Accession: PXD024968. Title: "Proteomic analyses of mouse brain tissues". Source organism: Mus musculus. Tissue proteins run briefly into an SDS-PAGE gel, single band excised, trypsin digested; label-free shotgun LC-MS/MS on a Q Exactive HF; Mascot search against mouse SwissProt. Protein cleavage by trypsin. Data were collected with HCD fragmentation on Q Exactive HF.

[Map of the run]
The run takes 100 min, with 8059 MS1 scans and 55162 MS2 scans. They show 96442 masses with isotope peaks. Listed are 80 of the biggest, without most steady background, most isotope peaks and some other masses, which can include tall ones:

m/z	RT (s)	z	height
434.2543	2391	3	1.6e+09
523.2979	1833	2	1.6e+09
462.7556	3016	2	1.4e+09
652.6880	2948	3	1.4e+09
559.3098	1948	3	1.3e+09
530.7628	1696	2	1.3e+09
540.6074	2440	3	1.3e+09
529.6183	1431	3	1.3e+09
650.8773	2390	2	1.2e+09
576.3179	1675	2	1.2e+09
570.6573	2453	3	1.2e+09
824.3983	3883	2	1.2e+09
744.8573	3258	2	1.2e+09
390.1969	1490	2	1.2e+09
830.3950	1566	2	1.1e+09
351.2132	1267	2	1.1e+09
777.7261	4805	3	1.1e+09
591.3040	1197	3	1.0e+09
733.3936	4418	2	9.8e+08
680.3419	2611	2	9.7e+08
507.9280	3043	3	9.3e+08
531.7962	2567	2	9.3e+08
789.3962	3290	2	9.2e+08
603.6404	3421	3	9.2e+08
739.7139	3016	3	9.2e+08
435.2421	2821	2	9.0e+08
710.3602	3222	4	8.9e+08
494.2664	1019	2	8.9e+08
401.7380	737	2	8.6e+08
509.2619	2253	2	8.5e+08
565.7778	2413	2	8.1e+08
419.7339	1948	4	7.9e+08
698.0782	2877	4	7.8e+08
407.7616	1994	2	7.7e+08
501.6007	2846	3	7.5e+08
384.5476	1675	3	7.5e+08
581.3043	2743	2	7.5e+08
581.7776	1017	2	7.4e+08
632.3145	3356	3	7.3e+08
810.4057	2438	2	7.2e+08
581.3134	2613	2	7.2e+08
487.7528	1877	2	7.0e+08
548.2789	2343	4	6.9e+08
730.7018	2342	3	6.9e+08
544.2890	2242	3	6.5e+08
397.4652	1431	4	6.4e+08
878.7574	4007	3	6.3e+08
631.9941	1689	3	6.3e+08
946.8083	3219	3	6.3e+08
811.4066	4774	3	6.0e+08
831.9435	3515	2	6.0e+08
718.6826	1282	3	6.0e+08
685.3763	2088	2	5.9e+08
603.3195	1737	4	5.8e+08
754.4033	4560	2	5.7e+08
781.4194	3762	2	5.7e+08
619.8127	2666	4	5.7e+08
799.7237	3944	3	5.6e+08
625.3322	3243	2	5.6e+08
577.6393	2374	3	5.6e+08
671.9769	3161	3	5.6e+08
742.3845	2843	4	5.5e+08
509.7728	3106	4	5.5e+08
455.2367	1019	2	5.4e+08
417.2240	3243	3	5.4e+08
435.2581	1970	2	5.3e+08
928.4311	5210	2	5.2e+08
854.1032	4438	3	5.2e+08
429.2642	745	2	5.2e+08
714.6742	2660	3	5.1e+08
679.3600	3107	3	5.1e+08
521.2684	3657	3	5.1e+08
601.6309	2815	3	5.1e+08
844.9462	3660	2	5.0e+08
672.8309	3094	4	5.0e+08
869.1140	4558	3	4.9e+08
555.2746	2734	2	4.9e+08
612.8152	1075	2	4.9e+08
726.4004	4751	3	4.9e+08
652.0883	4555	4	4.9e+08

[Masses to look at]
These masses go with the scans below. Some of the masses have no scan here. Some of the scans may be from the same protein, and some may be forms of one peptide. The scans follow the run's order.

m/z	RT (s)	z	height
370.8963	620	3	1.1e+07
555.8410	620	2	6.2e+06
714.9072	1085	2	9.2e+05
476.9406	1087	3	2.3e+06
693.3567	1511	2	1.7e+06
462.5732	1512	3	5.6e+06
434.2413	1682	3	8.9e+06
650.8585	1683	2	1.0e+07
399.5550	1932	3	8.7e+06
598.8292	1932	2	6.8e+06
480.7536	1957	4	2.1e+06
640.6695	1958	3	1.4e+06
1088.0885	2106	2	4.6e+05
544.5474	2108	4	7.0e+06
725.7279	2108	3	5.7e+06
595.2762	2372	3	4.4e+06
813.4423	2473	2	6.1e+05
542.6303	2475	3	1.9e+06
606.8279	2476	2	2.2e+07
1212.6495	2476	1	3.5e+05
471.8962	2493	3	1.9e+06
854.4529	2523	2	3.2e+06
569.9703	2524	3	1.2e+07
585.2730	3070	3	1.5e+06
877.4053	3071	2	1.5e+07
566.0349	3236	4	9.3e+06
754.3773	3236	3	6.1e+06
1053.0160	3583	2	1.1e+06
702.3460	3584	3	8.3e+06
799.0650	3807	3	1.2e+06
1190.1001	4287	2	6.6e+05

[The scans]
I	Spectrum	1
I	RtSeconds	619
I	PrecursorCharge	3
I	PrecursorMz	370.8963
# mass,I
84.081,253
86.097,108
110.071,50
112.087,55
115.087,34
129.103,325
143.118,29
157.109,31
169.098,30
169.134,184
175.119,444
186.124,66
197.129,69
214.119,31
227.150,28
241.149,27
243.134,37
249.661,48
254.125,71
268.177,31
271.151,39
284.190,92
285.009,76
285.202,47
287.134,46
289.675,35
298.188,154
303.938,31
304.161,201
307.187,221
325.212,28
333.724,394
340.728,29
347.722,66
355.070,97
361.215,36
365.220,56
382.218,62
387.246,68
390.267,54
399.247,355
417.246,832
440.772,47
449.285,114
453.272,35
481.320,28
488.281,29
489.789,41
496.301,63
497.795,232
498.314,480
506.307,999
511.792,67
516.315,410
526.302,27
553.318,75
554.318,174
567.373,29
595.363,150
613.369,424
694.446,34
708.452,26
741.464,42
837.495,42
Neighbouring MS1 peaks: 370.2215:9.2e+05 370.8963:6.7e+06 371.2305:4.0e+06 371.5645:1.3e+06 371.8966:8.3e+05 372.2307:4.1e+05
Possible peptides:
1. VNRKPVIER (0.99)
Labelled peaks: imm K-NH3 (84.081) | imm L/I (86.097) | imm R-NH3 (112.087) | y1-H2O (157.109) | int(PV-CO) (169.134) | y1 (175.119) | a2 (186.124) | int(PV) (197.129) | b2 (214.119) | b4-NH3++ (241.149) | int(IE) (243.134) | b4++ (249.661) | int(NR) (271.151) | int(RK) (285.202) | y2-NH3 (287.134) | b5-NH3++ (289.675) | b5++ (298.188) | y2 (304.161) | y5++ (307.187) | b6++ (347.722) | precursor-NH3+++ (365.220) | int(NRK) (399.247) | y3 (417.246) | y7-NH3++ (440.772) | y7++ (449.285) | int(NRKP) (496.301) | y8-NH3++ (497.795) | b4 (498.314) | y8++ (506.307) | y4 (516.315) | a5 (567.373) | b5 (595.363) | y5 (613.369) | y6 (741.464)

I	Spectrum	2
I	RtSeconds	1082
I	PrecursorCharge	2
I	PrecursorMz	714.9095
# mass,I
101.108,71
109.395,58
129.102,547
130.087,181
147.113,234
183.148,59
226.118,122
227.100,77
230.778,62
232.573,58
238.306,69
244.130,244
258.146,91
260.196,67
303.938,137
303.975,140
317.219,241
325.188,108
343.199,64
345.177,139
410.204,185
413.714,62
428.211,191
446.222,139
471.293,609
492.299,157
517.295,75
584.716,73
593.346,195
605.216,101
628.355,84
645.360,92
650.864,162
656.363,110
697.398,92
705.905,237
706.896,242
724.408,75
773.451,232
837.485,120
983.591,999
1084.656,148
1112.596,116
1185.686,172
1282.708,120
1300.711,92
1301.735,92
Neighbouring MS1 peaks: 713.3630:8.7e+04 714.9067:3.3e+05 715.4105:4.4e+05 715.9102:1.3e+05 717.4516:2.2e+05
Possible peptides:
1. KDTTPIKQAEGIK (0.99)
Labelled peaks: a1 (101.108) | y1-H2O (129.102) | y1-NH3 (130.087) | y1 (147.113) | b2-H2O (226.118) | b2-NH3 (227.100) | b2 (244.130) | y2 (260.196) | y3 (317.219) | b3 (345.177) | b4-H2O (428.211) | b4 (446.222) | y9++ (492.299) | y5 (517.295) | y11++ (593.346) | y6 (645.360) | y12++ (650.864) | b6 (656.363) | precursor-H2O++ (705.905) | y7 (773.451) | y9 (983.591) | b10 (1112.596) | y11 (1185.686) | b12 (1282.708) | y12 (1300.711)

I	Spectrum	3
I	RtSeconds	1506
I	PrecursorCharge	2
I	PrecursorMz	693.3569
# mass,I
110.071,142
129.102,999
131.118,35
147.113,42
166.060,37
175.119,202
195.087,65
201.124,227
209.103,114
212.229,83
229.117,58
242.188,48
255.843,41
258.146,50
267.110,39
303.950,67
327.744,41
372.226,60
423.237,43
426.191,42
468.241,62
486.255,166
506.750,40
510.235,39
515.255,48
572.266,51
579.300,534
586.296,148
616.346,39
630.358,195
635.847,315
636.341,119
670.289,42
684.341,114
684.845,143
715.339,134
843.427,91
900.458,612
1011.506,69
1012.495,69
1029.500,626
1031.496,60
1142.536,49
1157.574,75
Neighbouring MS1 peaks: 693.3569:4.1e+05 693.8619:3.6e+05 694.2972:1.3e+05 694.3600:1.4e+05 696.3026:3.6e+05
Possible peptides:
1. DLKEGKEYTFR (0.99)
Labelled peaks: y1 (175.119) | a2 (201.124) | b2 (229.117) | int(LK) (242.188) | int(KE) (258.146) | y3 (423.237) | b4-H2O (468.241) | b4 (486.255) | y8-NH3++ (506.750) | y8++ (515.255) | y9++ (579.300) | y4 (586.296) | y10++ (635.847) | precursor-H2O++ (684.341) | precursor-NH3++ (684.845) | y5 (715.339) | y6 (843.427) | y7 (900.458) | y8-H2O (1011.506) | y8 (1029.500) | y9 (1157.574)

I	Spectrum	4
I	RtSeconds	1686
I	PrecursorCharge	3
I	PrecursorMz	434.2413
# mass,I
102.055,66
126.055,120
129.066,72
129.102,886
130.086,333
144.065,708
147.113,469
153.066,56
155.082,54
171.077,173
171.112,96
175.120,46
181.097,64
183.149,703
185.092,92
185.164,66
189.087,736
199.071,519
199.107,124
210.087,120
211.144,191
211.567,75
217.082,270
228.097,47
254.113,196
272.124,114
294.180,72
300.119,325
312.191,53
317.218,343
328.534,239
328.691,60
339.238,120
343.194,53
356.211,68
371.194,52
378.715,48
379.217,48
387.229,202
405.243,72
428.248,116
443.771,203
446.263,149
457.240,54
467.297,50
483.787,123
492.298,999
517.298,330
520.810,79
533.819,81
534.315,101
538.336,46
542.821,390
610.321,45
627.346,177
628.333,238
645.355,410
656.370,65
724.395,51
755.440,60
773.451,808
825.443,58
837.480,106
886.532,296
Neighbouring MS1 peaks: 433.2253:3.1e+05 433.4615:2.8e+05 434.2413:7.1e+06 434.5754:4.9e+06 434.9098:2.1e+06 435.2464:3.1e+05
Against scan 2, this peptide measures about 128.10 Da lighter. Shared peaks include that scan's y1, y3, y5, y6, y7 and y9++. Moved by the same mass: that scan's b3 to 217.082 (b2 here).
Possible peptides:
1. DTTPIKQAEGIK (0.99)
Labelled peaks: imm E (102.055) | y1-H2O (129.102) | y1-NH3 (130.086) | y1 (147.113) | int(GI) (171.112) | int(TP-H2O) (181.097) | int(PI-CO) (183.149) | a2 (189.087) | b2-H2O (199.071) | int(TP) (199.107) | int(PI) (211.144) | b2 (217.082) | int(TPI-H2O) (294.180) | b3-H2O (300.119) | int(TPI) (312.191) | y3 (317.218) | y9+++ (328.534) | int(PIK) (339.238) | int(AEGI) (371.194) | y7-NH3++ (378.715) | y7++ (387.229) | y4-H2O (428.248) | y8++ (443.771) | y4 (446.263) | int(KQAE) (457.240) | int(PIKQ) (467.297) | y9-NH3++ (483.787) | y9++ (492.298) | y5 (517.298) | y10-H2O++ (533.819) | y10-H2O++ isotope (534.315) | int(PIKQA) (538.336) | y10++ (542.821) | y6-H2O (627.346) | y6-NH3 (628.333) | y6 (645.355) | y7-H2O (755.440) | y7 (773.451) | y8 (886.532)

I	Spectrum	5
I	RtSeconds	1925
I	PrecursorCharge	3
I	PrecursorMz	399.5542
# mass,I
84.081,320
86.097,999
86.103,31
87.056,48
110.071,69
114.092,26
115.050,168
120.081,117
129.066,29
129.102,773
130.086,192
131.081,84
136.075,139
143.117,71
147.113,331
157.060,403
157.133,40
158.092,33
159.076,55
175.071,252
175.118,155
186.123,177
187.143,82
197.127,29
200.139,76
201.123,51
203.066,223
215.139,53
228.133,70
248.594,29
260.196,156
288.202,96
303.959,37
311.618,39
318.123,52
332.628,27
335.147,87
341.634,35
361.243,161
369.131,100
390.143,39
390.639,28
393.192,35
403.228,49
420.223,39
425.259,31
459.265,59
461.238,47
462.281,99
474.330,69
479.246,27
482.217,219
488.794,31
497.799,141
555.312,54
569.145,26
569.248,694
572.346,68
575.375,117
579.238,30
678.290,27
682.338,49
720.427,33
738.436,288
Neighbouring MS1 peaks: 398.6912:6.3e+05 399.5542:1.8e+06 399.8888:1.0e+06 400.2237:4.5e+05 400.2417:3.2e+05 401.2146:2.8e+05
Possible peptides:
1. SDAGKYTITLK (0.99)
Labelled peaks: imm K-NH3 (84.081) | imm L/I (86.097) | int(AG) (129.066) | y1-H2O (129.102) | y1-NH3 (130.086) | imm Y (136.075) | y1 (147.113) | a2 (175.071) | int(GK) (186.123) | int(TI-CO) (187.143) | int(TI-H2O) (197.127) | b2 (203.066) | int(TI) (215.139) | y2 (260.196) | y3 (361.243) | int(AGKY) (420.223) | y7-NH3++ (425.259) | y8++ (462.281) | y4 (474.330) | int(YTIT) (479.246) | y9-H2O++ (488.794) | y9++ (497.799) | y10++ (555.312) | y5 (575.375) | y6-H2O (720.427) | y6 (738.436)

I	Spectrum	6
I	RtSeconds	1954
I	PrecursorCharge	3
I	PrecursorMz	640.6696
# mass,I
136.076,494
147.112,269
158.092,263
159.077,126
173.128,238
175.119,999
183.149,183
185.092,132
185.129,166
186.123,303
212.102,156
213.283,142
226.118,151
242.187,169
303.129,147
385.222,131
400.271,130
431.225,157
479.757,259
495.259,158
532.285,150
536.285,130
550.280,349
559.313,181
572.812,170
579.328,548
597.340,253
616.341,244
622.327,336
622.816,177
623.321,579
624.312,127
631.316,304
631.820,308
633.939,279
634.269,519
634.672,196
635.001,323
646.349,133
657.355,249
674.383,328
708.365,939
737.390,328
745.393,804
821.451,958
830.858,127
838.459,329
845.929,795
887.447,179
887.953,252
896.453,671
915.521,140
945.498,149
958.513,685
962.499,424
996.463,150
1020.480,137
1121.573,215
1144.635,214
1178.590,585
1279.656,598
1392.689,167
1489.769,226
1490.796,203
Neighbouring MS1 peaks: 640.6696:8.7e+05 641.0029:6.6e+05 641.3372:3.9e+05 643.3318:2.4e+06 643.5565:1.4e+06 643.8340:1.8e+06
Possible peptides:
1. KTGGSPITGYHIEFKER (0.99)
Labelled peaks: imm Y (136.076) | y1-NH3 (158.092) | int(TG) (159.077) | y1 (175.119) | int(SP) (185.092) | int(TGGS) (303.129) | b5 (431.225) | y7++ (479.757) | b11++ (550.280) | y4 (579.328) | y10-H2O++ (631.316) | y10-NH3++ (631.820) | precursor-H2O+++ (634.672) | precursor-NH3+++ (635.001) | y5 (708.365) | y12++ (745.393) | y6 (821.451) | y15++ (845.929) | y16-H2O++ (887.447) | y16-NH3++ (887.953) | y16++ (896.453) | y7 (958.513) | b10 (962.499) | y8 (1121.573) | y9 (1178.590) | y10 (1279.656) | y12 (1489.769)

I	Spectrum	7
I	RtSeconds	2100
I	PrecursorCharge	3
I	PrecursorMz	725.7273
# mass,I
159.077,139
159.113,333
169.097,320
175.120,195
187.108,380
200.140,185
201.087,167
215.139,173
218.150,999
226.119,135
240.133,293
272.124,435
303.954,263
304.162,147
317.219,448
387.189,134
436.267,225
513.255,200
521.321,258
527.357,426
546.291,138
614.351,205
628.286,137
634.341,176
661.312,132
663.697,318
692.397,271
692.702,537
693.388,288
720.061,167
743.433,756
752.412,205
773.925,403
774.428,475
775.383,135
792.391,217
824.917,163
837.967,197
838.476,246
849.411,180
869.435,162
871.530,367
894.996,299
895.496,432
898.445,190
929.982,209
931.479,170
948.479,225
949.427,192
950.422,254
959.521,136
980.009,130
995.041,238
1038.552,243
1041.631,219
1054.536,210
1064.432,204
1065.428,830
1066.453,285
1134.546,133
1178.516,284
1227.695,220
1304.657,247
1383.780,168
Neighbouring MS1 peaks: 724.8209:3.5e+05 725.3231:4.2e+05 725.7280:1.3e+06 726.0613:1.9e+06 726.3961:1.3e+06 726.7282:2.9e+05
Possible peptides:
1. VSAENKYGVGEGLKSEPIVAK (0.99)
Labelled peaks: int(SA) (159.077) | y3++ (159.113) | b2-H2O (169.097) | b2 (187.108) | y2-H2O (200.140) | int(AE) (201.087) | y2 (218.150) | b3-H2O (240.133) | y3 (317.219) | b4 (387.189) | y8++ (436.267) | y10++ (521.321) | y5 (527.357) | y12++ (614.351) | y19+++ (663.697) | y14++ (692.397) | y20+++ (692.702) | y7 (743.433) | y15++ (773.925) | y15++ isotope (774.428) | b7 (792.391) | b16++ (824.917) | y16++ (837.967) | y16++ isotope (838.476) | b8 (849.411) | y8 (871.530) | y17++ (894.996) | y17++ isotope (895.496) | b18++ (929.982) | b9 (948.479) | y18++ (959.521) | y19++ (995.041) | y20++ (1038.552) | y10 (1041.631) | b11 (1134.546) | y12 (1227.695) | b13 (1304.657) | y14 (1383.780)

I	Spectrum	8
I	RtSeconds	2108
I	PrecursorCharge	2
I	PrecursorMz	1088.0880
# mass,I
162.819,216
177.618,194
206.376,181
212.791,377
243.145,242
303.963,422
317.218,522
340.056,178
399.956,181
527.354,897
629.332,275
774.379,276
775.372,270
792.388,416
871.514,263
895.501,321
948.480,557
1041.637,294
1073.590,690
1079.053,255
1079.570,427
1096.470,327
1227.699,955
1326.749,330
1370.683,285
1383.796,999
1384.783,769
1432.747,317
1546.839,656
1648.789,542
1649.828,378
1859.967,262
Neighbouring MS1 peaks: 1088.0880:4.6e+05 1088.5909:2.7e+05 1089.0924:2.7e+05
Same neutral mass as scan 7, in a different charge state and at about the same time. Recurring here: that scan's b7, b9, y3, y5, y8, y10, y12 and y14.
Possible peptides:
1. VSAENKYGVGEGLKSEPIVAK (0.90)
Labelled peaks: int(NK) (243.145) | y3 (317.218) | y5 (527.354) | b6 (629.332) | b7-H2O (774.379) | b7-NH3 (775.372) | b7 (792.388) | y8 (871.514) | b9 (948.480) | y10 (1041.637) | precursor-NH3++ (1079.570) | y12 (1227.699) | y13 (1326.749) | y14 (1383.796) | b14 (1432.747) | y15 (1546.839) | b16 (1648.789)

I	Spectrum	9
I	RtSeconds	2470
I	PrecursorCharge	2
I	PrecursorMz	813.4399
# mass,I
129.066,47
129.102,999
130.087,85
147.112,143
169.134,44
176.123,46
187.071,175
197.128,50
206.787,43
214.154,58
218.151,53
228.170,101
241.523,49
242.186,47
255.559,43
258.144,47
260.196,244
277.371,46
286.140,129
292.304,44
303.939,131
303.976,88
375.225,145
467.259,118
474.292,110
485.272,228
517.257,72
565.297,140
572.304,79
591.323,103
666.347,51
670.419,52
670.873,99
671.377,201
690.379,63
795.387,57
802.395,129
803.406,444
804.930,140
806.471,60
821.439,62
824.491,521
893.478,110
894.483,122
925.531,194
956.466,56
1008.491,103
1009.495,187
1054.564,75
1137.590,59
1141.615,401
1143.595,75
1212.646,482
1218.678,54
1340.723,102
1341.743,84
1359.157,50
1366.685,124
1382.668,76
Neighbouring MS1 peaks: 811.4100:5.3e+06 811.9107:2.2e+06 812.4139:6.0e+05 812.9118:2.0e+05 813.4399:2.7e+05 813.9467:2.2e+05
Possible peptides:
1. DAVKASETPGPVVDLK (0.99)
Labelled peaks: y1-H2O (129.102) | y1-NH3 (130.087) | y1 (147.112) | int(PV-CO) (169.134) | b2 (187.071) | int(PV) (197.128) | int(VK) (228.170) | y2-H2O (242.186) | a3 (258.144) | y2 (260.196) | b3 (286.140) | y3 (375.225) | b5-H2O (467.259) | y4 (474.292) | b5 (485.272) | int(PGPVVD) (565.297) | b6 (572.304) | y6 (670.419) | y13++ (670.873) | b8 (802.395) | precursor-NH3++ (804.930) | y8-H2O (806.471) | y8 (824.491) | y9 (925.531) | b10 (956.466) | y10 (1054.564) | y11 (1141.615) | y12 (1212.646) | b14 (1366.685)

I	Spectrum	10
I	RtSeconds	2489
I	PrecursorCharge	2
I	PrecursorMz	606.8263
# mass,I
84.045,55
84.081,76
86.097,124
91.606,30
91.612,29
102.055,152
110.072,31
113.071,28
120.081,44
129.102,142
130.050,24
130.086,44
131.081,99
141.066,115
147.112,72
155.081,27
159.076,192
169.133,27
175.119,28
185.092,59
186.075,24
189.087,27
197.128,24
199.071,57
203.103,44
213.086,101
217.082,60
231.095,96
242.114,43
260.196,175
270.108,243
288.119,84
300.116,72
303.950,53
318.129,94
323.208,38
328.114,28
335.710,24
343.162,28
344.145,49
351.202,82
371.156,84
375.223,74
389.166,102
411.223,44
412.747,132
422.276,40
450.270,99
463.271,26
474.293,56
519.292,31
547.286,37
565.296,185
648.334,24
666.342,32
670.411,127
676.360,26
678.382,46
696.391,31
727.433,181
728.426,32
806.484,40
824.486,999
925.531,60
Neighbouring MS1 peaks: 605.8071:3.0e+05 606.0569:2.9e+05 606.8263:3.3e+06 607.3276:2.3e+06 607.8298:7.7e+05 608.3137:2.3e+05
Relative to scan 9, the neutral mass is about 413.23 Da lighter. Recurring here: scan 9's y1, y2, y3, y4, y6, y8 and y9. Shifted by that mass: that scan's b6 to 159.076 (b2 here), b8 to 389.166 (b4 here).
Possible peptides:
1. ASETPGPVVDLK (0.99)
Labelled peaks: imm E-H2O (84.045) | imm K-NH3 (84.081) | imm L/I (86.097) | imm E (102.055) | y1-H2O (129.102) | y1-NH3 (130.086) | a2 (131.081) | b2-H2O (141.066) | y1 (147.112) | int(PG) (155.081) | b2 (159.076) | int(PV-CO) (169.133) | int(SE-CO) (189.087) | int(PV) (197.128) | int(SE-H2O) (199.071) | int(ET-CO) (203.103) | int(ET-H2O) (213.086) | int(SE) (217.082) | int(ET) (231.095) | y2 (260.196) | b3-H2O (270.108) | b3 (288.119) | int(SET-H2O) (300.116) | int(SET) (318.129) | y6++ (335.710) | int(PGPV) (351.202) | b4-H2O (371.156) | y3 (375.223) | b4 (389.166) | int(PVVD) (411.223) | y8++ (412.747) | int(PGPVV) (450.270) | y9++ (463.271) | y4 (474.293) | int(PGPVVD) (565.296) | y6 (670.411) | y7 (727.433) | y8 (824.486) | y9 (925.531)

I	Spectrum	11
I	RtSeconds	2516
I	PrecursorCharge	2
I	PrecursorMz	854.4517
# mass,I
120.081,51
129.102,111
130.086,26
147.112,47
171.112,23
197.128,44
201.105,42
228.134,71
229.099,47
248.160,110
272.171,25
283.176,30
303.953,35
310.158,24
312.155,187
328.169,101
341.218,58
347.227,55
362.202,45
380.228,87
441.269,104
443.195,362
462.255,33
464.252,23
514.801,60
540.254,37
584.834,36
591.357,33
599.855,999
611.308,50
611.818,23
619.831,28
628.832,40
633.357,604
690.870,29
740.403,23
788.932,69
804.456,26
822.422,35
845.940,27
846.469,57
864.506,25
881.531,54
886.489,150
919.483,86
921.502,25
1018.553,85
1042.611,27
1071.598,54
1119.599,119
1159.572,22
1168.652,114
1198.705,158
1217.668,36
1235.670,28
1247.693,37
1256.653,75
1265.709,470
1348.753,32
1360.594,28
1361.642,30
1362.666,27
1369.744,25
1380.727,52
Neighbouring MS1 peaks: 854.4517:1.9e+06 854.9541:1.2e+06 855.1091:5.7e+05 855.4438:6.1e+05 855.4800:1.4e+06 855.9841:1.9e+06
Possible peptides:
1. MPVDPPGKPEVVDVTK (0.99)
Labelled peaks: y1-H2O (129.102) | y1-NH3 (130.086) | y1 (147.112) | int(PV) (197.128) | a2 (201.105) | b2 (229.099) | y2 (248.160) | int(PGK) (283.176) | b3-H2O (310.158) | int(PVD) (312.155) | b3 (328.169) | y3 (347.227) | int(PPGK) (380.228) | b4 (443.195) | y4 (462.255) | b5 (540.254) | y11++ (584.834) | y12++ (633.357) | y13++ (690.870) | y14++ (740.403) | y15++ (788.932) | b8 (822.422) | precursor-NH3++ (845.940) | y8 (886.489) | b9 (919.483) | y10 (1071.598) | y11 (1168.652) | y12-H2O (1247.693) | y12 (1265.709) | y13 (1380.727)

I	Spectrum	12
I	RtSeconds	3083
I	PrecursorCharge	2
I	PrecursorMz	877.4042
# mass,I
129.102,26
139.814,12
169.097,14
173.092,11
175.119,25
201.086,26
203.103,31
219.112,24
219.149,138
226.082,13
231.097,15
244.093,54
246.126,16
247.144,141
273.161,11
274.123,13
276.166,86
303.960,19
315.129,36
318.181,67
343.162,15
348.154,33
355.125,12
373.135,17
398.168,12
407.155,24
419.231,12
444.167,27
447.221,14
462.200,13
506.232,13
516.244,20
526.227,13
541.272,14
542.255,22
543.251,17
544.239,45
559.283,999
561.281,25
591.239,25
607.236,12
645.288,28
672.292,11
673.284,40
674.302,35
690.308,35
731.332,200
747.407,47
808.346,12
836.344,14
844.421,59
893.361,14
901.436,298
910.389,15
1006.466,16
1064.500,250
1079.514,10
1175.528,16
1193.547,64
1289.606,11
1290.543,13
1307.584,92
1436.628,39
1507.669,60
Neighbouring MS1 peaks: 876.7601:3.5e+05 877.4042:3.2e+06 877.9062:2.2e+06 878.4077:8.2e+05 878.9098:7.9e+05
Possible peptides:
1. VFAENEYGIGDPGETR (0.99)
Labelled peaks: int(AE-CO) (173.092) | y1 (175.119) | int(AE) (201.086) | int(ET-CO) (203.103) | int(FA) (219.112) | a2 (219.149) | int(EN-H2O) (226.082) | int(ET) (231.097) | int(EN) (244.093) | b2 (247.144) | y2 (276.166) | int(AEN) (315.129) | b3 (318.181) | int(GIGD) (343.162) | int(FAE) (348.154) | int(ENE-H2O) (355.125) | int(ENE) (373.135) | int(NEY) (407.155) | a4 (419.231) | b4 (447.221) | int(FAEN) (462.200) | y5-H2O (541.272) | y5-NH3 (542.255) | b5-H2O (543.251) | b5-NH3 (544.239) | y5 (559.283) | y12-H2O++ (645.288) | b6-H2O (672.292) | b6-NH3 (673.284) | b6 (690.308) | y7 (731.332) | b7-NH3 (836.344) | y8 (844.421) | b8-NH3 (893.361) | y9 (901.436) | b8 (910.389) | y10 (1064.500) | y11-H2O (1175.528) | y11 (1193.547) | y12 (1307.584) | y13 (1436.628) | y14 (1507.669)

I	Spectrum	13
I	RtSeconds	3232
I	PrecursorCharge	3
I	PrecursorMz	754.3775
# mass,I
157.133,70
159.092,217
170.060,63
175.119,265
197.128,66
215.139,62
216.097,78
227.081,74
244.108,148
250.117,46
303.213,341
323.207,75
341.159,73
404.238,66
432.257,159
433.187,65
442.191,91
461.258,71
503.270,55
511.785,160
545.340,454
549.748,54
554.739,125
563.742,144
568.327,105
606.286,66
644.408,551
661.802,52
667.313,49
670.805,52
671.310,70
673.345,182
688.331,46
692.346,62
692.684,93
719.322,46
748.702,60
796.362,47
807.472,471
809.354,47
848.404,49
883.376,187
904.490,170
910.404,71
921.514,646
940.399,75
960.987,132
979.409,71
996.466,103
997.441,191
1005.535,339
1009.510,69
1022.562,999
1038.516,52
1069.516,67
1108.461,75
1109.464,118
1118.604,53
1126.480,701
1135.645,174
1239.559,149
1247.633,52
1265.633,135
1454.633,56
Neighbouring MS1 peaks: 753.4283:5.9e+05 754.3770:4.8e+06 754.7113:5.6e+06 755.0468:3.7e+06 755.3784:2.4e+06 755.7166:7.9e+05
Possible peptides:
1. WGPPKDDGGSEITNYVLEKR (0.98)
Labelled peaks: imm W (159.092) | y1 (175.119) | int(IT-H2O) (197.128) | int(IT) (215.139) | int(TN) (216.097) | b2 (244.108) | y2 (303.213) | int(PPK) (323.207) | b3 (341.159) | y6++ (404.238) | y3 (432.257) | y7++ (461.258) | y8-NH3++ (503.270) | y8++ (511.785) | y4 (545.340) | b11-H2O++ (554.739) | b11++ (563.742) | y9++ (568.327) | y5 (644.408) | b13-H2O++ (661.802) | b13++ (670.805) | b13++ isotope (671.310) | y18+++ (673.345) | y19+++ (692.346) | y19+++ isotope (692.684) | b14-NH3++ (719.322) | precursor-NH3+++ (748.702) | b7 (796.362) | y6 (807.472) | b15++ (809.354) | y15++ (848.404) | y7-NH3 (904.490) | b9 (910.404) | y7 (921.514) | y17++ (960.987) | b10 (997.441) | y8-NH3 (1005.535) | y18++ (1009.510) | y8 (1022.562) | b11-H2O (1108.461) | b11 (1126.480) | y9 (1135.645) | b12 (1239.559)

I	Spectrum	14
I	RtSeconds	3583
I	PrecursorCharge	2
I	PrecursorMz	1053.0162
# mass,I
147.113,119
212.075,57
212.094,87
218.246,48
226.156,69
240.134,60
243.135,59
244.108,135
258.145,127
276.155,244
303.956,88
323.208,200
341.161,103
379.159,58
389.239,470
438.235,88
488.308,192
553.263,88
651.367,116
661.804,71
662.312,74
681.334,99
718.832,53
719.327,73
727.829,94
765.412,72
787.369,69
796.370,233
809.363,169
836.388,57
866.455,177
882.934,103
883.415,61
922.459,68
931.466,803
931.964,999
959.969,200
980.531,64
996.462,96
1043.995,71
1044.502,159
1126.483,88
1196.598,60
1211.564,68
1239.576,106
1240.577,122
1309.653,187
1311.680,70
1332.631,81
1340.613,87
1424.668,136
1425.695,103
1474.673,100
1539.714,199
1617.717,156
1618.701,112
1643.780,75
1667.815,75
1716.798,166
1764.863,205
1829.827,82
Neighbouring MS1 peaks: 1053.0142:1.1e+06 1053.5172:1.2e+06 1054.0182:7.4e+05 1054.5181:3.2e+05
Against scan 13, this peptide measures about 156.09 Da lighter. Recurring here: scan 13's b2, b3, b7, b11, b12 and b15++. Moved by the same mass: scan 13's y4 to 389.239 (y3 here), y5 to 488.308 (y4 here), y6 to 651.367 (y5 here), y7 to 765.412 (y6 here), y8 to 866.455 (y7 here).
Possible peptides:
1. WGPPKDDGGSEITNYVLEK (0.99)
Labelled peaks: y1 (147.113) | int(PK) (226.156) | int(EI) (243.135) | b2 (244.108) | y2-H2O (258.145) | y2 (276.155) | int(PPK) (323.208) | b3 (341.161) | int(TNY) (379.159) | y3 (389.239) | int(PPKD) (438.235) | y4 (488.308) | int(PPKDD) (553.263) | y5 (651.367) | b13-H2O++ (661.804) | b6 (681.334) | b14-H2O++ (718.832) | b14-NH3++ (719.327) | b14++ (727.829) | y6 (765.412) | b7 (796.370) | b15++ (809.363) | y7 (866.455) | y16++ (882.934) | y17-H2O++ (922.459) | y17++ (931.466) | y17++ isotope (931.964) | y18++ (959.969) | precursor-H2O++ (1043.995) | precursor-NH3++ (1044.502) | b11 (1126.483) | a12 (1211.564) | b12 (1239.576) | b12 isotope (1240.577) | y12 (1309.653) | b13 (1340.613) | y13 (1424.668) | y14 (1539.714) | b15 (1617.717) | y15 (1667.815) | b16 (1716.798) | y16 (1764.863)

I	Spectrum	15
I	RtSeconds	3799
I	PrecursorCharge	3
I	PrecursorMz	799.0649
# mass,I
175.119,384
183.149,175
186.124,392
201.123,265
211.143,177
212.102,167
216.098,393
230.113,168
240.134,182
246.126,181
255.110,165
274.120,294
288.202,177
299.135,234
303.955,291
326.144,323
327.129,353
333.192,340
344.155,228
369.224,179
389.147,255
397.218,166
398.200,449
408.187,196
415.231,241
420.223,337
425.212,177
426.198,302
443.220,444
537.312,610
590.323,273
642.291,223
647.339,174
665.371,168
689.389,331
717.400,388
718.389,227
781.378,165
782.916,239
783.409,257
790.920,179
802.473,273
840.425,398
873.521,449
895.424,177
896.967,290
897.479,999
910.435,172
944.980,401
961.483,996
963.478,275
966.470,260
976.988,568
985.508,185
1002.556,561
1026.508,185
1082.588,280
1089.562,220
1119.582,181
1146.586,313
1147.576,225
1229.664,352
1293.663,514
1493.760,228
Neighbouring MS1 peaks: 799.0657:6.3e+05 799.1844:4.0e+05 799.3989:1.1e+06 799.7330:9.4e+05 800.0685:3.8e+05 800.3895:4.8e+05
Possible peptides:
1. AGTNVC[Carbamidomethyl]LDATVFGKPM[Oxidation]PTVSWK (0.99)
Labelled peaks: b3-H2O (212.102) | b3 (230.113) | b4-H2O (326.144) | b4-NH3 (327.129) | y2 (333.192) | b4 (344.155) | int(C[Carbamidomethyl]LD) (389.147) | a5 (415.231) | y3 (420.223) | b5-H2O (425.212) | b5-NH3 (426.198) | b5 (443.220) | y11++ (647.339) | y6 (717.400) | y14++ (782.916) | y15++ (840.425) | y16++ (896.967) | y8-CH4SO (897.479) | y17-CH4SO++ (944.980) | y8 (961.483) | y17++ (976.988) | y18++ (1026.508) | y9 (1089.562) | y10 (1146.586) | y11-CH4SO (1229.664) | y11 (1293.663) | y13 (1493.760)

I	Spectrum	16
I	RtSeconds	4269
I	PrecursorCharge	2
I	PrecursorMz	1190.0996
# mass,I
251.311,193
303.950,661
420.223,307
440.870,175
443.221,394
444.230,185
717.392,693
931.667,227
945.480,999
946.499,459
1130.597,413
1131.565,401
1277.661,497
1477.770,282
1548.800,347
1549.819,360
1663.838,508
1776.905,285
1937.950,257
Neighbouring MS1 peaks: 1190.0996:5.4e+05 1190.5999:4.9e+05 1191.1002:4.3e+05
Compared with scan 15, the neutral mass is about 15.99 Da lighter. The peaks in common include scan 15's b5, y3 and y6. Shifted by that mass: scan 15's y8 to 945.480, y10 to 1130.597, y11 to 1277.661, y13 to 1477.770.
Possible peptides:
1. AGTNVC[Carbamidomethyl]LDATVFGKPMPTVSWK (0.90)
Labelled peaks: y3 (420.223) | b5 (443.221) | y6 (717.392) | y8 (945.480) | y10 (1130.597) | y11 (1277.661) | y13 (1477.770) | y14 (1548.800) | y15 (1663.838) | y16 (1776.905)

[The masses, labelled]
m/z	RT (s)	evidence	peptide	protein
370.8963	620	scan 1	VNRKPVIER	Ttn
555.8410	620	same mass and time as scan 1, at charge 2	VNRKPVIER	Ttn
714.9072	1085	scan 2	KDTTPIKQAEGIK	Ttn
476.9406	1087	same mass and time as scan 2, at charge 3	KDTTPIKQAEGIK	Ttn
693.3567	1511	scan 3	DLKEGKEYTFR	Ttn
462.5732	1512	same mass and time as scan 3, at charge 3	DLKEGKEYTFR	Ttn
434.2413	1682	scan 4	DTTPIKQAEGIK	Ttn
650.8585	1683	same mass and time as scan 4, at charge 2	DTTPIKQAEGIK	Ttn
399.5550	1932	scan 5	SDAGKYTITLK	Ttn
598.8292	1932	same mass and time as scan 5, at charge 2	SDAGKYTITLK	Ttn
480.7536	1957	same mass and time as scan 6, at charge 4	KTGGSPITGYHIEFKER	Ttn
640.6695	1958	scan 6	KTGGSPITGYHIEFKER	Ttn
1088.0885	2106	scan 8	VSAENKYGVGEGLKSEPIVAK	Ttn
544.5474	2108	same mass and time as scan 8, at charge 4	VSAENKYGVGEGLKSEPIVAK	Ttn
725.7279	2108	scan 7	VSAENKYGVGEGLKSEPIVAK	Ttn
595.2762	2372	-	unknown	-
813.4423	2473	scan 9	DAVKASETPGPVVDLK	Ttn
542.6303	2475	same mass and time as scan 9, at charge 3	DAVKASETPGPVVDLK	Ttn
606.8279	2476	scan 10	ASETPGPVVDLK	Ttn
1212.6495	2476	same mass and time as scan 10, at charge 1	ASETPGPVVDLK	Ttn
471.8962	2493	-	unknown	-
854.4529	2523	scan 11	MPVDPPGKPEVVDVTK	Ttn
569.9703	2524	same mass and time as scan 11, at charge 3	MPVDPPGKPEVVDVTK	Ttn
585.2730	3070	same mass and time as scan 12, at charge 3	VFAENEYGIGDPGETR	Ttn
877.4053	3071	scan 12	VFAENEYGIGDPGETR	Ttn
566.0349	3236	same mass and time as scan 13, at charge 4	WGPPKDDGGSEITNYVLEKR	Ttn
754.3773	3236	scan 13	WGPPKDDGGSEITNYVLEKR	Ttn
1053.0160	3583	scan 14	WGPPKDDGGSEITNYVLEK	Ttn
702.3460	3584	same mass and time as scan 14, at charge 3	WGPPKDDGGSEITNYVLEK	Ttn
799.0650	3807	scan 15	AGTNVC[Carbamidomethyl]LDATVFGKPM[Oxidation]PTVSWK	Ttn
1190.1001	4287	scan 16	AGTNVC[Carbamidomethyl]LDATVFGKPMPTVSWK	Ttn

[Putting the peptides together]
- Scans 1, 2, 3, 4, 5, 6, 7, 8, 9, 10, 11, 12, 13, 14, 15 and 16: 14 peptides of Titin (Ttn, A2ASS6). These scans cover residues 20977-20992, 21098-21132, 21326-21334, 21649-21680, 21733-21743, 21837-21847, 21886-21905, 21939-21959 and 21990-22006 of its 35213 residues.